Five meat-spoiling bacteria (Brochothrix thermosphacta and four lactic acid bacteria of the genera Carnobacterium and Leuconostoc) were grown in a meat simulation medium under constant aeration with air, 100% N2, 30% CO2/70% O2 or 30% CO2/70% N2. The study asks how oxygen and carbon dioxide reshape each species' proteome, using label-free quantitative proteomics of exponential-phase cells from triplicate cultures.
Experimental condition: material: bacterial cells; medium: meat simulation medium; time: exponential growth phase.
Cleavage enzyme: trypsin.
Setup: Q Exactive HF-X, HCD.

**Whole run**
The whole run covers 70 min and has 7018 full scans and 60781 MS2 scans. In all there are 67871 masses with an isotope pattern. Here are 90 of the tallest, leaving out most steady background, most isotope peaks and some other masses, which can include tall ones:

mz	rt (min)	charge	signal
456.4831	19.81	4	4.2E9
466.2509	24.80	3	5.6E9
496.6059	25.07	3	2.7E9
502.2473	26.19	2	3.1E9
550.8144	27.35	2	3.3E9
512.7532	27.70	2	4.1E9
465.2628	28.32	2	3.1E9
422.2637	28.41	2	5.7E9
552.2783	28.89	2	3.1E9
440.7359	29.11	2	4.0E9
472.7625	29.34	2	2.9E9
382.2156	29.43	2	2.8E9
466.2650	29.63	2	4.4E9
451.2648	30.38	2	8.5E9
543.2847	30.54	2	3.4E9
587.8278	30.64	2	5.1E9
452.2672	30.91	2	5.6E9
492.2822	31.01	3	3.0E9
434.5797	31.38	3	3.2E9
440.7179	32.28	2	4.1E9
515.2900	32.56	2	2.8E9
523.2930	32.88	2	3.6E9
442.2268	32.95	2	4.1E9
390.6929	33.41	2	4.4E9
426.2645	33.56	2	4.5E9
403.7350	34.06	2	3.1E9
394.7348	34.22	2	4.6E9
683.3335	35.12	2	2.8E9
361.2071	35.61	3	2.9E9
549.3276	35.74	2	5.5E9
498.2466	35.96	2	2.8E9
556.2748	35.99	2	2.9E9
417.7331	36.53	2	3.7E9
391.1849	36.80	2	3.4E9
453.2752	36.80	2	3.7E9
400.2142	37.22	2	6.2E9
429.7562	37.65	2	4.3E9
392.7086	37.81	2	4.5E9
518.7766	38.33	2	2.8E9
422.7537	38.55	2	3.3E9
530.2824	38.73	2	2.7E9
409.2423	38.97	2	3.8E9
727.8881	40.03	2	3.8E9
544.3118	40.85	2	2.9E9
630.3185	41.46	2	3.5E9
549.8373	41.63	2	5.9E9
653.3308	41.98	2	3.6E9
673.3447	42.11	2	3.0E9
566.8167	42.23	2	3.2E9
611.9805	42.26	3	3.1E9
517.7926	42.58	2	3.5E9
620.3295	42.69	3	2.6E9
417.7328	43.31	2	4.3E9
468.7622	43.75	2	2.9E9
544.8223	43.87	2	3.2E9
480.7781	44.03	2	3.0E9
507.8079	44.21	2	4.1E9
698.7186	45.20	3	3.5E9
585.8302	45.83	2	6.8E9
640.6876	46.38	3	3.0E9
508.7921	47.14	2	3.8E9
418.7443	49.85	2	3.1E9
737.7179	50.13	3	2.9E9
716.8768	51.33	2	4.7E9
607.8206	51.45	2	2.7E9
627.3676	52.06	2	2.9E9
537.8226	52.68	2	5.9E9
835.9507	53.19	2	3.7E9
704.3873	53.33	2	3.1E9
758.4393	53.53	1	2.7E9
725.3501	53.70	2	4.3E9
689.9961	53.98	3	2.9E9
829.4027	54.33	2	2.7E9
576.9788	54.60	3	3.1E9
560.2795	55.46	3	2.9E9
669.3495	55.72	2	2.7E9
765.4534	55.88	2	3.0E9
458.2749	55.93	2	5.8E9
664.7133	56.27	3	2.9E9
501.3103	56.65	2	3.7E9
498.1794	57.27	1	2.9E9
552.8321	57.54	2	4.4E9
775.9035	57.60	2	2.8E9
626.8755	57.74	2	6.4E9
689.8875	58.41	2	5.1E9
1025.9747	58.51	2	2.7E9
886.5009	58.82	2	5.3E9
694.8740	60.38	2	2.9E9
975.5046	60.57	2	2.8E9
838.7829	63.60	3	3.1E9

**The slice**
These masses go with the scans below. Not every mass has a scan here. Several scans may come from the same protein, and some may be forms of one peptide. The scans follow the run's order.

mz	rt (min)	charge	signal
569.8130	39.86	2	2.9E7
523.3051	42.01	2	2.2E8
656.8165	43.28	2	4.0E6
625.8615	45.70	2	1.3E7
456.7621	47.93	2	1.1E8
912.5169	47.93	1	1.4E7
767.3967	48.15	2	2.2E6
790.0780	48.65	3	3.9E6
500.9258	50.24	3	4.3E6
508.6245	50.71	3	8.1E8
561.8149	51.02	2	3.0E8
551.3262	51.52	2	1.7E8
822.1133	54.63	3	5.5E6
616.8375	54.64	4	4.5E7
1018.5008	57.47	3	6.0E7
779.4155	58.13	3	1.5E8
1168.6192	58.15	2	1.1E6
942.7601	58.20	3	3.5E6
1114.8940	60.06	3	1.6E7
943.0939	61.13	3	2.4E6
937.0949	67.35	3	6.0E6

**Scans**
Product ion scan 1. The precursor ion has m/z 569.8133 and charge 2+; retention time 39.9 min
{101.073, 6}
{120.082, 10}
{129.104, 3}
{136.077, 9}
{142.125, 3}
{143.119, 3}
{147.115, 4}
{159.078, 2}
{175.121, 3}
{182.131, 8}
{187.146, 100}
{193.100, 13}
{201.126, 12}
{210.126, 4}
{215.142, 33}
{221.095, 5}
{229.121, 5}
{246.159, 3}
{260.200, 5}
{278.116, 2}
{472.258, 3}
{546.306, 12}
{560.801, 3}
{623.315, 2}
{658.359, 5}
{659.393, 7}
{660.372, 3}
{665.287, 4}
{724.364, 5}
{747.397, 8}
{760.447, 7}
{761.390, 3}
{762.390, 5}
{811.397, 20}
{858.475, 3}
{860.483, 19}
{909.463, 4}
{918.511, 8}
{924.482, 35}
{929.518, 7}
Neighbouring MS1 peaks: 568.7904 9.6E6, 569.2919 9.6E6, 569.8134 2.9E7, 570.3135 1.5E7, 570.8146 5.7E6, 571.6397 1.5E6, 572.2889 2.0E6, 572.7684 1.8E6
Best match: TILSTM[+15.9949]TDIK [99%]
Source protein: Glutamate--tRNA ligase (gltX, A0AB35G0R2)
Assigned peaks: [(147.115, "y1"), (260.200, "y2"), (623.315, "y5"), (724.364, "y6"), (811.397, "y7"), (924.482, "y8"), (215.142, "b2"), (129.104, "y1-H2O"), (747.397, "y7-CH4SO"), (860.483, "y8-CH4SO"), (187.146, "a2"), (560.801, "p-H2O²⁺"), (201.126, "internal-LS"), (229.121, "internal-DI")]
Likely interfering peptide: GYGTTLGNSLR, charge 2, m/z 569.80; its peaks: y1 175.121, b2 221.095, b3 278.116, y5 546.306, y6 659.393, y9 918.511

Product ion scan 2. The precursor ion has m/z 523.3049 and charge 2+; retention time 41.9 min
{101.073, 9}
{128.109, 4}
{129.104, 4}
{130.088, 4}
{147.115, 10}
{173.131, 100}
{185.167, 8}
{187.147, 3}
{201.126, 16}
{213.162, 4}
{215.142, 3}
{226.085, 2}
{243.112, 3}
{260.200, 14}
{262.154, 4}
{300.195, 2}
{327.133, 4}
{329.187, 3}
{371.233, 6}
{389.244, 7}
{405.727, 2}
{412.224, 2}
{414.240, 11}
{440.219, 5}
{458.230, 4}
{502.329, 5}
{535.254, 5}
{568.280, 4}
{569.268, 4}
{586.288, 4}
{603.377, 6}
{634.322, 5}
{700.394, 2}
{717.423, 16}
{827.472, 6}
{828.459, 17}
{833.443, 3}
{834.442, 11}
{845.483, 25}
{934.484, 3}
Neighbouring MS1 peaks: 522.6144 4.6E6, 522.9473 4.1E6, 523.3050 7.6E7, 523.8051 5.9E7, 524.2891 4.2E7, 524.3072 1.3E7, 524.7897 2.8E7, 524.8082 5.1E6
Best match: SIQNTLEIK [99%]
Source protein: Glutamate--tRNA ligase (gltX, A0AB35G0R2)
Assigned peaks: [(147.115, "y1"), (260.200, "y2"), (389.244, "y3"), (502.329, "y4"), (603.377, "y5"), (717.423, "y6"), (845.483, "y7"), (201.126, "b2"), (329.187, "b3"), (129.104, "y1-H2O"), (130.088, "y1-NH3"), (371.233, "y3-H2O"), (700.394, "y6-NH3"), (827.472, "y7-H2O"), (828.459, "y7-NH3"), (414.240, "y7-H2O²⁺"), (173.131, "a2"), (187.147, "internal-TL-CO"), (215.142, "internal-TL"), (243.112, "internal-QN"), (458.230, "internal-NTLE"), (101.073, "imm(Q)")]
Likely interfering peptide: VLSLVASDSR, charge 2, m/z 523.80; its peaks: b2 213.162, y2 262.154, b3 300.195, y5 535.254, y6 634.322, y8 834.442

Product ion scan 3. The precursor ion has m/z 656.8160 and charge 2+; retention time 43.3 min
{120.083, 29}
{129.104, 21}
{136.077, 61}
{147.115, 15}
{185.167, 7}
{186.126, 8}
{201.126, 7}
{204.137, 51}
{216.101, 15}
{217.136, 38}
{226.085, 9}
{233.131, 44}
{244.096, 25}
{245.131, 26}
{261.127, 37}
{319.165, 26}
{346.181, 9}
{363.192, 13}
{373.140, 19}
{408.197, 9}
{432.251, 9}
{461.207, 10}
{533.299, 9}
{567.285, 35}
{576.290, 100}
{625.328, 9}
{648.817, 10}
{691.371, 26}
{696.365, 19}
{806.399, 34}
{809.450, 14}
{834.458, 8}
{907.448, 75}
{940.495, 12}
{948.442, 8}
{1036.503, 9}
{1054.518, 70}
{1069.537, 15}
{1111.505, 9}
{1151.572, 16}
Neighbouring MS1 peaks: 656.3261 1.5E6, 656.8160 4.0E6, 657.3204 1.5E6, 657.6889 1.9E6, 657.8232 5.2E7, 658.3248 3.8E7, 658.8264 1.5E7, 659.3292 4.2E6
Best match: ENELYMLDTGK [70%]; else ENELYMLTDGK [5%]; else another sequence or form [25%]
The order of two neighbouring residues is in doubt.
Source protein: Uncharacterized protein (MX635_01035, A0AAW8R5R2, Carnobacterium divergens), if the peptide is right
Assigned peaks (best match): [(147.115, "y1"), (204.137, "y2"), (533.299, "y5"), (940.495, "y8"), (1069.537, "y9"), (244.096, "b2"), (373.140, "b3"), (129.104, "y1-H2O"), (186.126, "y2-H2O"), (226.085, "b2-H2O"), (216.101, "a2"), (408.197, "internal-LYM"), (136.077, "imm(Y)")]

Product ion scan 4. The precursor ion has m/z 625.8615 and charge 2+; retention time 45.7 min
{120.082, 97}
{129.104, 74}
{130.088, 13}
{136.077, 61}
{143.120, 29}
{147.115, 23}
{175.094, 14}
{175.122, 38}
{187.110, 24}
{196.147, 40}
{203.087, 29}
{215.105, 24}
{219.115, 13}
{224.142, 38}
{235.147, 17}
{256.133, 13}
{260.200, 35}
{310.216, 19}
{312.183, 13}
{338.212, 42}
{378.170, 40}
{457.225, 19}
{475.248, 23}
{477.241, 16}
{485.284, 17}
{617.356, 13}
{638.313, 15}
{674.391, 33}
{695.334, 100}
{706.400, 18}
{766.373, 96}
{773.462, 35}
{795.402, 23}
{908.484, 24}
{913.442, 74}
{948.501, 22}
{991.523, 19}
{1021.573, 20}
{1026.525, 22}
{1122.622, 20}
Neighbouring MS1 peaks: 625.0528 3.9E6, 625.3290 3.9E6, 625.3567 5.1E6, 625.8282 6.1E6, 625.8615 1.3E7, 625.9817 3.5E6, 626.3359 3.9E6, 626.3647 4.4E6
Best match: KTILSTMTDIK [90%]
Source protein: Glutamate--tRNA ligase (gltX, A0AB35G0R2)
Assigned peaks: [(147.115, "y1"), (260.200, "y2"), (795.402, "y7"), (908.484, "y8"), (1021.573, "y9"), (1122.622, "y10"), (991.523, "b9"), (129.104, "y1-H2O"), (130.088, "y1-NH3")]
Likely interfering peptide: DVYVVGVTNVGK, charge 2, m/z 625.35; its peaks: b2 215.105, b3 378.170, b4 477.241, y7 674.391, y8 773.462

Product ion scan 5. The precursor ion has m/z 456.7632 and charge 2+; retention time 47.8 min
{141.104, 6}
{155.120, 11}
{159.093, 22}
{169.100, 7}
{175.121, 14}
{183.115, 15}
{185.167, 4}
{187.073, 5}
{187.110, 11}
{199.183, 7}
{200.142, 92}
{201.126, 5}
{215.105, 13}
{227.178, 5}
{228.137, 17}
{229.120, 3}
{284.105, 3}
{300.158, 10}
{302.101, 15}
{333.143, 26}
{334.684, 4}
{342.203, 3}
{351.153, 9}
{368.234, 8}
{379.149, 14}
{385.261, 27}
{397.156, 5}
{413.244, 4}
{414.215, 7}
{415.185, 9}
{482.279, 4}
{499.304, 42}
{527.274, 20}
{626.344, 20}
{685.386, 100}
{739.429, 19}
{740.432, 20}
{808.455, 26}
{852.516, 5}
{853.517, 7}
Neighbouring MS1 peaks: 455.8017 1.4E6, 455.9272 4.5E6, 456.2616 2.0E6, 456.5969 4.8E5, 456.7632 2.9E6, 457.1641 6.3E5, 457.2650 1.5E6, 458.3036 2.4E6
Best match: NLWNPIR [98%]
Source protein: Glutamate--tRNA ligase (gltX, A0AB35G0R2)
Assigned peaks: [(175.121, "y1"), (385.261, "y3"), (499.304, "y4"), (685.386, "y5"), (228.137, "b2"), (414.215, "b3"), (368.234, "y3-NH3"), (482.279, "y4-NH3"), (334.684, "y5-NH3²⁺"), (200.142, "a2"), (159.093, "imm(W)")]
Likely interfering peptide: VDADLIIVGAHSR, charge 3, m/z 455.93; its peaks: b2 215.105, y5 527.274, y6 626.344, y7 739.429, b7 740.432, y8 852.516

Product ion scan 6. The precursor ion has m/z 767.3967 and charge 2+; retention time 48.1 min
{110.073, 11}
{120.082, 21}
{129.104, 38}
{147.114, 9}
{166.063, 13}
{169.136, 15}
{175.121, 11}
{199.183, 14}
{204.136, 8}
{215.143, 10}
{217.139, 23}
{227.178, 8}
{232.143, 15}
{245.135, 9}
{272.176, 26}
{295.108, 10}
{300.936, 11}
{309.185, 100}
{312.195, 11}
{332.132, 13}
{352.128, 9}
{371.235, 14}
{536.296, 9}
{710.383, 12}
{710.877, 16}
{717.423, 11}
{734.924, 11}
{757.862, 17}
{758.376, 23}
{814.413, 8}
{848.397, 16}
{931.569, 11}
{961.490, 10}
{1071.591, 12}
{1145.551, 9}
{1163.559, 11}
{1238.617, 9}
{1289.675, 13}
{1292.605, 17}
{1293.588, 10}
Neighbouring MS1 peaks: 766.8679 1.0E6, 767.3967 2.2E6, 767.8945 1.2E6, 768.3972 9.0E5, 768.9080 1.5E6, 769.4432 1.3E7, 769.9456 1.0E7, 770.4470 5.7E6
Best match: KLEW[+15.9949]INNQWMR [40%]; else another sequence or form [60%]
Source protein: Glutamate--tRNA ligase (gltX, A0AB35G0R2), if the peptide is right
Assigned peaks: [(175.121, "y1"), (848.397, "y6"), (961.490, "y7"), (1163.559, "y8"), (1292.605, "y9"), (371.235, "b3")]

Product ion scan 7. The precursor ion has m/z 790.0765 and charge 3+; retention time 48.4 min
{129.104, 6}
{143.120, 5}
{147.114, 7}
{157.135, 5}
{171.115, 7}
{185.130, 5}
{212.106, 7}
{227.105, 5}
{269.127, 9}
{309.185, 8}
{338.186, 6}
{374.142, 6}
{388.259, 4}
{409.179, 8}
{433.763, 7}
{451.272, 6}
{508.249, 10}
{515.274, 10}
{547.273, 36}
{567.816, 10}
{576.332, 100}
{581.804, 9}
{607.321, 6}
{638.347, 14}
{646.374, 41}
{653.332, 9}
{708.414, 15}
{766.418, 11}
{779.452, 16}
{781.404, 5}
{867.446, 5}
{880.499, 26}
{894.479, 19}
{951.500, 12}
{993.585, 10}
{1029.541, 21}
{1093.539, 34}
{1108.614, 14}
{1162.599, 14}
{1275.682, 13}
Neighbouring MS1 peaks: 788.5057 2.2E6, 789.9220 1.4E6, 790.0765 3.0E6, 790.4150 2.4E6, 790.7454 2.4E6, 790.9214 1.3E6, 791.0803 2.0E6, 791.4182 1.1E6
Best match: IATTHEIQGPNLPEM[+15.9949]LVVM[+15.9949]DK [99%]
Source protein: Glutamate--tRNA ligase (gltX, A0AB35G0R2)
Assigned peaks: [(147.114, "y1"), (409.179, "y3"), (508.249, "y4"), (607.321, "y5"), (867.446, "y7"), (1093.539, "y9"), (547.273, "y9²⁺"), (185.130, "b2"), (653.332, "b6"), (766.418, "b7"), (894.479, "b8"), (951.500, "b9"), (1162.599, "b11"), (581.804, "b11²⁺"), (1275.682, "b12"), (638.347, "b12²⁺"), (129.104, "y1-H2O"), (1029.541, "y9-CH4SO"), (515.274, "y9-CH4SO²⁺"), (157.135, "a2"), (269.127, "internal-GPN"), (374.142, "internal-PEM[+15.9949]")]
Likely interfering peptide: VADGQDLTAGSIIYR, charge 2, m/z 789.91; its peaks: b2 171.115, y2 338.186, y3 451.272, y6 708.414, y7 779.452, y8 880.499, y9 993.585, y10 1108.614

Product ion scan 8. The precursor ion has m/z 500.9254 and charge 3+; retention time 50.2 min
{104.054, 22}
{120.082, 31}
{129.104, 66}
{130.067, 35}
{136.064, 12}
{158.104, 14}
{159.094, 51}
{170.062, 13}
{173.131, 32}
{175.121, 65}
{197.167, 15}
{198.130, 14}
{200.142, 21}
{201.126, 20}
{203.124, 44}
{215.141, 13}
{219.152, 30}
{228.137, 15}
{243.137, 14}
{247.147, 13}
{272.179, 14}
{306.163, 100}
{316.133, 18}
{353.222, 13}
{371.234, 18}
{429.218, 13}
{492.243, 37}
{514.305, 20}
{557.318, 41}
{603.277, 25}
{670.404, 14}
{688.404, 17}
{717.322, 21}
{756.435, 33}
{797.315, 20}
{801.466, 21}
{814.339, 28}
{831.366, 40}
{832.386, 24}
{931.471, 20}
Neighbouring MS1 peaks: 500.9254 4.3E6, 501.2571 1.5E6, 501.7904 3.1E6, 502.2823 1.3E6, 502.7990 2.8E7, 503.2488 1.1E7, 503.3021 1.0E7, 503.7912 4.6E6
Best match: KLEWINNQ[-17.0265]WMR [40%]; else KLEWINN[-17.0265]QWMR [30%]; else KLEWIN[-17.0265]NQWMR [5%]; else another sequence or form [25%]
Too few site-determining ions to place the modification firmly.
Source protein: Glutamate--tRNA ligase (gltX, A0AB35G0R2), if the peptide is right
Assigned peaks (best match): [(175.121, "y1"), (306.163, "y2"), (492.243, "y3"), (603.277, "y4"), (717.322, "y5"), (831.366, "y6"), (371.234, "b3"), (557.318, "b4"), (670.404, "b5"), (814.339, "y6-NH3"), (353.222, "b3-H2O"), (200.142, "internal-IN-CO"), (215.141, "internal-LE-CO"), (228.137, "internal-IN"), (243.137, "internal-LE"), (316.133, "internal-EW"), (429.218, "internal-LEW"), (104.054, "imm(M)"), (159.094, "imm(W)")]

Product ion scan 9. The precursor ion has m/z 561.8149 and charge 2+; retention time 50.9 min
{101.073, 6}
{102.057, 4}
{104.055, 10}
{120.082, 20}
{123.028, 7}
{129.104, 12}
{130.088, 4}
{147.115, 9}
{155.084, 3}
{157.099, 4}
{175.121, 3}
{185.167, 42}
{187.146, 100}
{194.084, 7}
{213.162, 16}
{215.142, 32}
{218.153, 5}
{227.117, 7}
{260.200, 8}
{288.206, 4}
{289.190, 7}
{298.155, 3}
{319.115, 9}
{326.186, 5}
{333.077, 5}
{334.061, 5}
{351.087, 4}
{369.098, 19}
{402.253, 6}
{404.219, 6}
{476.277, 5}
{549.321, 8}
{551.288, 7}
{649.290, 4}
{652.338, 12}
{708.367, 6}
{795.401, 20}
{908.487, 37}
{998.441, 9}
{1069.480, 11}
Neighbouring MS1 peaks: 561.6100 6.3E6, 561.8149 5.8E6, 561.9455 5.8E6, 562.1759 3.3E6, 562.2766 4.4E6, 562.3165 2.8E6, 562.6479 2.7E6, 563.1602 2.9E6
Compared with scan 1, this peptide measures about 16.00 Da lighter. The peaks in common include scan 1's b2, y1 and y2. Moved by the same mass: scan 1's y6 to 708.367, y7 to 795.401, y8 to 908.487.
Best match: TILSTMTDIK [99%]
Source protein: Glutamate--tRNA ligase (gltX, A0AB35G0R2)
Assigned peaks: [(147.115, "y1"), (260.200, "y2"), (476.277, "y4"), (708.367, "y6"), (795.401, "y7"), (908.487, "y8"), (215.142, "b2"), (129.104, "y1-H2O"), (130.088, "y1-NH3"), (187.146, "a2"), (104.055, "imm(M)")]

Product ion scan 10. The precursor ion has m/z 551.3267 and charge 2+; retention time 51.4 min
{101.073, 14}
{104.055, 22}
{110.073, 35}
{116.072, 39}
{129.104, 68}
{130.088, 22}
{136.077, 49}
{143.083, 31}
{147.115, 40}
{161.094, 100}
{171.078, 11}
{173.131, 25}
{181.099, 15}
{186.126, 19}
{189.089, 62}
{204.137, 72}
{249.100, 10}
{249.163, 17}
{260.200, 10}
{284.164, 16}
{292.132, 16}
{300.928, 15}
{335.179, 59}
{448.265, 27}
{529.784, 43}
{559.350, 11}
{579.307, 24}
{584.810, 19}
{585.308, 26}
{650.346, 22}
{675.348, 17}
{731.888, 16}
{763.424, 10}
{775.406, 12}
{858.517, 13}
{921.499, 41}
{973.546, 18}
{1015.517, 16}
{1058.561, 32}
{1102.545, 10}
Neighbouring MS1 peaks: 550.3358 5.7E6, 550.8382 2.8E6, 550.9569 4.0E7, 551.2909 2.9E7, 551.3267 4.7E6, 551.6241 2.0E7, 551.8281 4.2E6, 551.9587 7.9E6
Best match: KDWLAEVIK [90%]
Source protein: Glutamate--tRNA ligase (gltX, A0AB35G0R2)
Assigned peaks: [(147.115, "y1"), (260.200, "y2"), (559.350, "y5"), (858.517, "y7"), (973.546, "y8"), (129.104, "y1-H2O"), (130.088, "y1-NH3")]
Likely interfering peptide: TSLYQHGTLAMLMGK, charge 3, m/z 550.95; its peaks: b2 189.089, y2 204.137, y3 335.179, y4 448.265, y5 579.307, y6 650.346, y7 763.424, y9 921.499, y10 1058.561

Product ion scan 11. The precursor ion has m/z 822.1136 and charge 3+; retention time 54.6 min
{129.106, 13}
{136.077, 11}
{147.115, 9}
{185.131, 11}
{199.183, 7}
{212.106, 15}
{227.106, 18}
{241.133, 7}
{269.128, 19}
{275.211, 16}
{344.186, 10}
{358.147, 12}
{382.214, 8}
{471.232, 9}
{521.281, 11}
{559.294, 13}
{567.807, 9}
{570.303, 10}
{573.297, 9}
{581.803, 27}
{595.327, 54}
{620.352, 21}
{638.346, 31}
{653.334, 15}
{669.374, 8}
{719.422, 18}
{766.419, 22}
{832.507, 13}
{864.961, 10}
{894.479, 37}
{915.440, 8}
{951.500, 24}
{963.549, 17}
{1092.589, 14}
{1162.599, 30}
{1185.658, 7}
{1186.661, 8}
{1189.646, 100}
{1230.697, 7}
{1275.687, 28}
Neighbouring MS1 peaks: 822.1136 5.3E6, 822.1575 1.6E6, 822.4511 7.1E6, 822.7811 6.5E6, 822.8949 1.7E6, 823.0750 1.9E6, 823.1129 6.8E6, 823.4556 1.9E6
Compared with scan 7, the neutral mass is about 96.11 Da heavier. Recurring here: that scan's b7, b8, b9, b11, b11²⁺, b12, b12²⁺ and y1. Moved by the same mass, divided by the ion's charge: scan 7's y7 to 963.549 (y8 here), y9 to 1189.646 (y10 here), y9²⁺ to 595.327 (y10²⁺ here).
Best match: IATTHEIQGPNLPEMLVVMDKK [99%]
Source protein: Glutamate--tRNA ligase (gltX, A0AB35G0R2)
Assigned peaks: [(147.115, "y1"), (275.211, "y2"), (521.281, "y4"), (620.352, "y5"), (719.422, "y6"), (832.507, "y7"), (963.549, "y8"), (1092.589, "y9"), (1189.646, "y10"), (595.327, "y10²⁺"), (185.131, "b2"), (653.334, "b6"), (766.419, "b7"), (894.479, "b8"), (951.500, "b9"), (1162.599, "b11"), (581.803, "b11²⁺"), (1275.687, "b12"), (638.346, "b12²⁺"), (212.106, "internal-PN"), (227.106, "internal-PE"), (269.128, "internal-GPN"), (358.147, "internal-PEM"), (382.214, "internal-GPNL"), (471.232, "internal-LPEM"), (570.303, "internal-PEMLV"), (669.374, "internal-PEMLVV")]

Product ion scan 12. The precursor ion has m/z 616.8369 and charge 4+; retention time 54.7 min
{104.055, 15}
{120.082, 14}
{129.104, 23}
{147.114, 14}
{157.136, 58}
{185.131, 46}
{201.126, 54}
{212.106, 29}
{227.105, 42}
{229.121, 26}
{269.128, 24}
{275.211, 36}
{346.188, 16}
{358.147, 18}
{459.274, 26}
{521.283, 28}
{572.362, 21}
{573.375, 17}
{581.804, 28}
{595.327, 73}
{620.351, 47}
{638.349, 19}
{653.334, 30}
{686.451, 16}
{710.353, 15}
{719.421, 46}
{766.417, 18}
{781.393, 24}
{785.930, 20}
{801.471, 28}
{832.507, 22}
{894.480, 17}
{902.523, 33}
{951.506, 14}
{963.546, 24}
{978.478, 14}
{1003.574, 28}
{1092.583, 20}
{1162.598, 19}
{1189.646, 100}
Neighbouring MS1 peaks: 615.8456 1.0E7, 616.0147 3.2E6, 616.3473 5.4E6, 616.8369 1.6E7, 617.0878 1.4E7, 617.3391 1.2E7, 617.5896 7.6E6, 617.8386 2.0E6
The same neutral mass as scan 11, at another charge and at about the same time. Recurring here: that scan's y4, y5, y6, y7, y8, y9, y10 and y10²⁺.
Best match: IATTHEIQGPNLPEMLVVMDKK [99%]
Source protein: Glutamate--tRNA ligase (gltX, A0AB35G0R2)
Assigned peaks: [(147.114, "y1"), (275.211, "y2"), (521.283, "y4"), (620.351, "y5"), (719.421, "y6"), (832.507, "y7"), (963.546, "y8"), (1092.583, "y9"), (1189.646, "y10"), (595.327, "y10²⁺"), (785.930, "y14²⁺"), (185.131, "b2"), (653.334, "b6"), (766.417, "b7"), (894.480, "b8"), (951.506, "b9"), (1162.598, "b11"), (581.804, "b11²⁺"), (638.349, "b12²⁺"), (129.104, "y1-H2O"), (157.136, "a2"), (212.106, "internal-PN"), (227.105, "internal-PE"), (269.128, "internal-GPN"), (358.147, "internal-PEM"), (104.055, "imm(M)")]

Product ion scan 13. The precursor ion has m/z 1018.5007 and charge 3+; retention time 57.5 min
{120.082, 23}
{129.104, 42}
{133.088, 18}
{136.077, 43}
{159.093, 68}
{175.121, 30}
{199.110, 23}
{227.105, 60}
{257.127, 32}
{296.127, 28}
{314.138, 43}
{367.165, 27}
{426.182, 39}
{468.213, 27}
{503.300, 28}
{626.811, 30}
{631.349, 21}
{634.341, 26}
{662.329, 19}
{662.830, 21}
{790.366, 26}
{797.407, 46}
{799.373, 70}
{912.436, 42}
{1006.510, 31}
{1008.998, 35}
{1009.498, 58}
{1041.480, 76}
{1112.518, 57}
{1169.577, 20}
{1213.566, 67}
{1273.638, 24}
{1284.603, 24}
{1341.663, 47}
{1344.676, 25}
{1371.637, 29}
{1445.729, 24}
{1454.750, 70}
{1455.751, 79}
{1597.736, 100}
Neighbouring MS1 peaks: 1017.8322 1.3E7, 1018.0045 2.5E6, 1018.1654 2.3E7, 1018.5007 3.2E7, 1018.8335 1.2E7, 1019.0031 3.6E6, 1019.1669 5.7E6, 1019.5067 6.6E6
Best match: KVFSAWESAYTALPESATAEDYMNTIR selected as M+2 [99%]
Source protein: Glutamate--tRNA ligase (gltX, A0AB35G0R2)
Assigned peaks: [(175.121, "y1"), (503.300, "y4"), (634.341, "y5"), (797.407, "y6"), (912.436, "y7"), (1041.480, "y8"), (1112.518, "y9"), (1213.566, "y10"), (1284.603, "y11"), (1371.637, "y12"), (1597.736, "y14"), (799.373, "y14²⁺"), (1006.510, "b9"), (1169.577, "b10"), (1341.663, "b12"), (1454.750, "b13"), (790.366, "y14-H2O²⁺"), (626.811, "b11-H2O²⁺"), (662.329, "b12-H2O²⁺"), (199.110, "internal-PE-CO"), (227.105, "internal-PE"), (296.127, "internal-PES-H2O"), (314.138, "internal-PES"), (120.082, "imm(F)"), (136.077, "imm(Y)"), (159.093, "imm(W)"), (662.830, "b12-H2O²⁺ M+1"), (1455.751, "b13 M+1")]

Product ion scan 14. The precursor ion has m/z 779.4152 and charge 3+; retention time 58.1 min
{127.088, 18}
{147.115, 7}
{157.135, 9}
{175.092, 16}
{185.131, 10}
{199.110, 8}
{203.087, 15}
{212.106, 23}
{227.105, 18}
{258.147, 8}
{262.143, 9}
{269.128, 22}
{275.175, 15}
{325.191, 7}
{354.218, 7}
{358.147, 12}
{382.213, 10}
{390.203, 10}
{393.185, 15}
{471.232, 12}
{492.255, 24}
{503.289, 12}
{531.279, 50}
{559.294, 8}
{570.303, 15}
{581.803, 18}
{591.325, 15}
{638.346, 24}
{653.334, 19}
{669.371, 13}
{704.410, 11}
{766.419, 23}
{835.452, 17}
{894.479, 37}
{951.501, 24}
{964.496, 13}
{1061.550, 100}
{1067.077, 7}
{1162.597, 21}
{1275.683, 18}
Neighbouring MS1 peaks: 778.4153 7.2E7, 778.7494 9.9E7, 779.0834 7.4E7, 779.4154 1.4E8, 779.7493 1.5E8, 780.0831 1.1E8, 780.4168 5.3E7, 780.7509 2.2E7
Compared with scan 7, the neutral mass is about 31.98 Da lighter. Shared peaks include scan 7's b7, b8, b9, b11, b11²⁺, b12, b12²⁺ and y1. Moved by the same mass, divided by the ion's charge: scan 7's y7 to 835.452, y9 to 1061.550, y9²⁺ to 531.279.
Best match: IATTHEIQGPNLPEMLVVMDK [99%]
Source protein: Glutamate--tRNA ligase (gltX, A0AB35G0R2)
Assigned peaks: [(147.115, "y1"), (262.143, "y2"), (393.185, "y3"), (492.255, "y4"), (591.325, "y5"), (704.410, "y6"), (835.452, "y7"), (964.496, "y8"), (1061.550, "y9"), (531.279, "y9²⁺"), (185.131, "b2"), (653.334, "b6"), (766.419, "b7"), (894.479, "b8"), (951.501, "b9"), (1162.597, "b11"), (581.803, "b11²⁺"), (1275.683, "b12"), (638.346, "b12²⁺"), (157.135, "a2"), (199.110, "internal-PE-CO"), (212.106, "internal-PN"), (227.105, "internal-PE"), (269.128, "internal-GPN"), (325.191, "internal-PNL"), (358.147, "internal-PEM"), (382.213, "internal-GPNL"), (471.232, "internal-LPEM"), (570.303, "internal-PEMLV"), (669.371, "internal-PEMLVV")]

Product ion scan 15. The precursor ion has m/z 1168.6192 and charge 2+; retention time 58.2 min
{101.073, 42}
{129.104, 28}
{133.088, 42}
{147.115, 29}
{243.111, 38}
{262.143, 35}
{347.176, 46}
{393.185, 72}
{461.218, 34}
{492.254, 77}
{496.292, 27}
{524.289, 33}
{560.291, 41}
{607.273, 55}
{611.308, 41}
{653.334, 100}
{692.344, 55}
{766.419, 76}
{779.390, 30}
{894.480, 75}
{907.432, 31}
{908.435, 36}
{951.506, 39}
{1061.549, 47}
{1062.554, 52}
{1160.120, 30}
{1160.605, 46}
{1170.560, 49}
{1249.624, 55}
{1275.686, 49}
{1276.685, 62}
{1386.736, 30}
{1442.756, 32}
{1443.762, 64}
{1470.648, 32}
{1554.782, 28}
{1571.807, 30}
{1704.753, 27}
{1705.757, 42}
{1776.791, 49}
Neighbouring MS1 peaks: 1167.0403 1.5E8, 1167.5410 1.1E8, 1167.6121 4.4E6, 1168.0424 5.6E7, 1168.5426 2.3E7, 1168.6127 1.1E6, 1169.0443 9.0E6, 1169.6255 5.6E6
The same neutral mass as scan 14, in a different charge state and at about the same time. Recurring here: scan 14's b8, b9, b12, y1, y2, y3, y4 and y9.
Best match: IATTHEIQGPNLPEMLVVMDK [99%]
Source protein: Glutamate--tRNA ligase (gltX, A0AB35G0R2)
Assigned peaks: [(147.115, "y1"), (262.143, "y2"), (393.185, "y3"), (492.254, "y4"), (1061.549, "y9"), (1442.756, "y13"), (524.289, "b5"), (653.334, "b6"), (766.419, "b7"), (894.480, "b8"), (951.506, "b9"), (1275.686, "b12"), (129.104, "y1-H2O"), (496.292, "a5"), (101.073, "imm(Q)"), (1062.554, "y9 M+1"), (1276.685, "b12 M+1")]

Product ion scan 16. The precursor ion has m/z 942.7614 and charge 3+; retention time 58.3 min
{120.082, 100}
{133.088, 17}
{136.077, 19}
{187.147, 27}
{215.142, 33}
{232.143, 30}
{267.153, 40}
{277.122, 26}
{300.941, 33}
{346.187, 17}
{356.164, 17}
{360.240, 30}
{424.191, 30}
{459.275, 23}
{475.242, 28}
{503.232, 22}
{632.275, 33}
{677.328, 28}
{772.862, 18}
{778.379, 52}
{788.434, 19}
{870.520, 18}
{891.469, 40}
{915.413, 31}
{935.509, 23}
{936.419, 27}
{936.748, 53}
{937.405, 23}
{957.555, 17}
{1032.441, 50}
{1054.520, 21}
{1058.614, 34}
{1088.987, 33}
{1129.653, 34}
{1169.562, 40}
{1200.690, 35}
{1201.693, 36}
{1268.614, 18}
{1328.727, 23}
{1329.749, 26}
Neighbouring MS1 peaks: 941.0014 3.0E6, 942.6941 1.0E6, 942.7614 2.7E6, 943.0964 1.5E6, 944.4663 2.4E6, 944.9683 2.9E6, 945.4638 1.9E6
Best match: QPFFELGDMTDEM[+15.9949]VDYLTSDDGRK selected as M+1 [70%]; else QPFFELGDM[+15.9949]TDEMVDYLTSDDGRK selected as M+1 [15%]; else another sequence or form [15%]
Too few site-determining ions to place the modification firmly.
Source protein: Glutamate--tRNA ligase (gltX, A0AB35G0R2)
Assigned peaks (best match): [(360.240, "y3"), (677.328, "y6"), (778.379, "y7"), (891.469, "y8"), (1054.520, "y9"), (1169.562, "y10"), (1268.614, "y11"), (772.862, "y13²⁺"), (1032.441, "y18²⁺"), (1088.987, "y19²⁺"), (937.405, "y16-H2O²⁺"), (356.164, "b3-NH3"), (503.232, "b4-NH3"), (632.275, "b5-NH3"), (936.419, "p-H2O³⁺"), (936.748, "p-NH3³⁺"), (187.147, "internal-LT-CO"), (215.142, "internal-LT"), (277.122, "internal-FE"), (424.191, "internal-FFE"), (120.082, "imm(F)"), (136.077, "imm(Y)")]

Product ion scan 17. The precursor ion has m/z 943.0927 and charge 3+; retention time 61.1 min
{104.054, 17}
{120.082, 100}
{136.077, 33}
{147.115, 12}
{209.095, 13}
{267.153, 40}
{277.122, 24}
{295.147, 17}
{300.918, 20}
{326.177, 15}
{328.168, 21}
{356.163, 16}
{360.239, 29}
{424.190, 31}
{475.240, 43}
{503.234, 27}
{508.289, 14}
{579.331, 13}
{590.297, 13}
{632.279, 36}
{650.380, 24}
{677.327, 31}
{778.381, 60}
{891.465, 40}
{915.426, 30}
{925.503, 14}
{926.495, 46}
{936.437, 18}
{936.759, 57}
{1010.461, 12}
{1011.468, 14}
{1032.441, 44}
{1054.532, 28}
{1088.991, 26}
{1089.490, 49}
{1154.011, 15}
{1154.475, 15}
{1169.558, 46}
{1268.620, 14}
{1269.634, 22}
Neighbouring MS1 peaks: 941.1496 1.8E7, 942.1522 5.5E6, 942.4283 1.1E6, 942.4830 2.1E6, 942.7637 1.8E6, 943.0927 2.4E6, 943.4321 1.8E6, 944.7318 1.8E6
Best match: Q[+0.9840]PFFELGDM[+15.9949]TDEMVDYLTSDDGRK selected as M+1 [50%]; else QPFFELGDM[+15.9949]TDEMVDYLTSDDGRK selected as M+2 [25%]; else QPFFELGDMTDEM[+15.9949]VDYLTSDDGRK selected as M+2 [15%]
Source protein: Glutamate--tRNA ligase (gltX, A0AB35G0R2)
Assigned peaks (best match): [(147.115, "y1"), (360.239, "y3"), (590.297, "y5"), (677.327, "y6"), (778.381, "y7"), (891.465, "y8"), (1054.532, "y9"), (1169.558, "y10"), (1268.620, "y11"), (1032.441, "y18²⁺"), (1088.991, "y19²⁺"), (209.095, "b2-H2O"), (356.163, "b3-H2O"), (503.234, "b4-H2O"), (632.279, "b5-H2O"), (936.759, "p-H2O³⁺"), (267.153, "internal-FF-CO"), (277.122, "internal-FE"), (295.147, "internal-FF"), (424.190, "internal-FFE"), (104.054, "imm(M)"), (120.082, "imm(F)"), (136.077, "imm(Y)"), (1089.490, "y19²⁺ M+1"), (1269.634, "y11 M+1")]

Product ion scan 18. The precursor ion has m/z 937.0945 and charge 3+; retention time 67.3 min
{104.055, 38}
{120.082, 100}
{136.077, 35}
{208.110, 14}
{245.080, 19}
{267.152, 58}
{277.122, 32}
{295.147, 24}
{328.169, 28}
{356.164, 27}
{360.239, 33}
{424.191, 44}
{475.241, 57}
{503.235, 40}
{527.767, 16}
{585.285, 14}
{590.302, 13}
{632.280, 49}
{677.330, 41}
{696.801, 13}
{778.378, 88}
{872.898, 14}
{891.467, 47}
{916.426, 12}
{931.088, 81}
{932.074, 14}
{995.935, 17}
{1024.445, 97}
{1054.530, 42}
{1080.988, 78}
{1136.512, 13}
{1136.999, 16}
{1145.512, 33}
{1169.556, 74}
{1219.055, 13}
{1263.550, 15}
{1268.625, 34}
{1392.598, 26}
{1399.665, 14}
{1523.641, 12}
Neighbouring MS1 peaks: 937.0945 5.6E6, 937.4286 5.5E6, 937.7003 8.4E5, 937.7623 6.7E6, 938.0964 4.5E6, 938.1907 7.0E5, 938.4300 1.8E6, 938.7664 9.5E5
Best match: QPFFELGDMTDEMVDYLTSDDGRK [99%]
Source protein: Glutamate--tRNA ligase (gltX, A0AB35G0R2)
Assigned peaks: [(360.239, "y3"), (590.302, "y5"), (677.330, "y6"), (778.378, "y7"), (891.467, "y8"), (1054.530, "y9"), (527.767, "y9²⁺"), (1169.556, "y10"), (585.285, "y10²⁺"), (1268.625, "y11"), (1399.665, "y12"), (872.898, "y15²⁺"), (995.935, "y17²⁺"), (1024.445, "y18²⁺"), (1080.988, "y19²⁺"), (1145.512, "y20²⁺"), (1219.055, "y21²⁺"), (1136.512, "y20-H2O²⁺"), (1136.999, "y20-NH3²⁺"), (208.110, "b2-H2O"), (356.164, "b3-NH3"), (503.235, "b4-NH3"), (632.280, "b5-NH3"), (916.426, "b8-H2O"), (1263.550, "b11-H2O"), (1392.598, "b12-H2O"), (1523.641, "b13-H2O"), (931.088, "p-H2O³⁺"), (245.080, "internal-DE"), (267.152, "internal-FF-CO"), (277.122, "internal-FE"), (295.147, "internal-FF"), (424.191, "internal-FFE"), (104.055, "imm(M)"), (120.082, "imm(F)"), (136.077, "imm(Y)")]

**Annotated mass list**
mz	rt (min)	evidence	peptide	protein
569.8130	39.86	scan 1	TILSTM[+15.9949]TDIK	gltX
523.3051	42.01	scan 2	SIQNTLEIK	gltX
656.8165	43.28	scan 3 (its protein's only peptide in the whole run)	ENELYMLDTGK (uncertain)	Uncharacterized protein (A0AAW8R5R2), if the peptide is right (rests on one peptide)
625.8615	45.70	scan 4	KTILSTMTDIK	gltX
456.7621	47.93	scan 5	NLWNPIR	gltX
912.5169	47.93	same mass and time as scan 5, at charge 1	NLWNPIR	gltX
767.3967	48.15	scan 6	KLEW[+15.9949]INNQWMR (only a guess)	gltX, if the peptide is right
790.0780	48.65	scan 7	IATTHEIQGPNLPEM[+15.9949]LVVM[+15.9949]DK	gltX
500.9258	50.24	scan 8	KLEWINNQ[-17.0265]WMR (only a guess)	gltX, if the peptide is right
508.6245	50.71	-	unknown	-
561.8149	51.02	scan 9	TILSTMTDIK	gltX
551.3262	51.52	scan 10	KDWLAEVIK	gltX
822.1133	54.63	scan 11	IATTHEIQGPNLPEMLVVMDKK	gltX
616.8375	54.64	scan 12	IATTHEIQGPNLPEMLVVMDKK	gltX
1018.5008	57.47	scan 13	KVFSAWESAYTALPESATAEDYMNTIR selected as M+2	gltX
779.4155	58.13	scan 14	IATTHEIQGPNLPEMLVVMDK	gltX
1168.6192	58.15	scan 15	IATTHEIQGPNLPEMLVVMDK	gltX
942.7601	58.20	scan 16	QPFFELGDMTDEM[+15.9949]VDYLTSDDGRK selected as M+1 (site uncertain)	gltX
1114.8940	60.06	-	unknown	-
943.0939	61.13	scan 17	Q[+0.9840]PFFELGDM[+15.9949]TDEMVDYLTSDDGRK selected as M+1 (modification uncertain)	gltX
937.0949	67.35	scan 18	QPFFELGDMTDEMVDYLTSDDGRK	gltX

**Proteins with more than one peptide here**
- Scans 1, 2, 4, 5, 7, 9, 10, 11, 12, 13, 14, 15, 16, 17 and 18: 9 peptides of Glutamate--tRNA ligase (gltX, A0AB35G0R2). These scans cover residues 367-375, 394-452 and 455-493 of its 498 residues. Scans 6 and 8 may belong here too.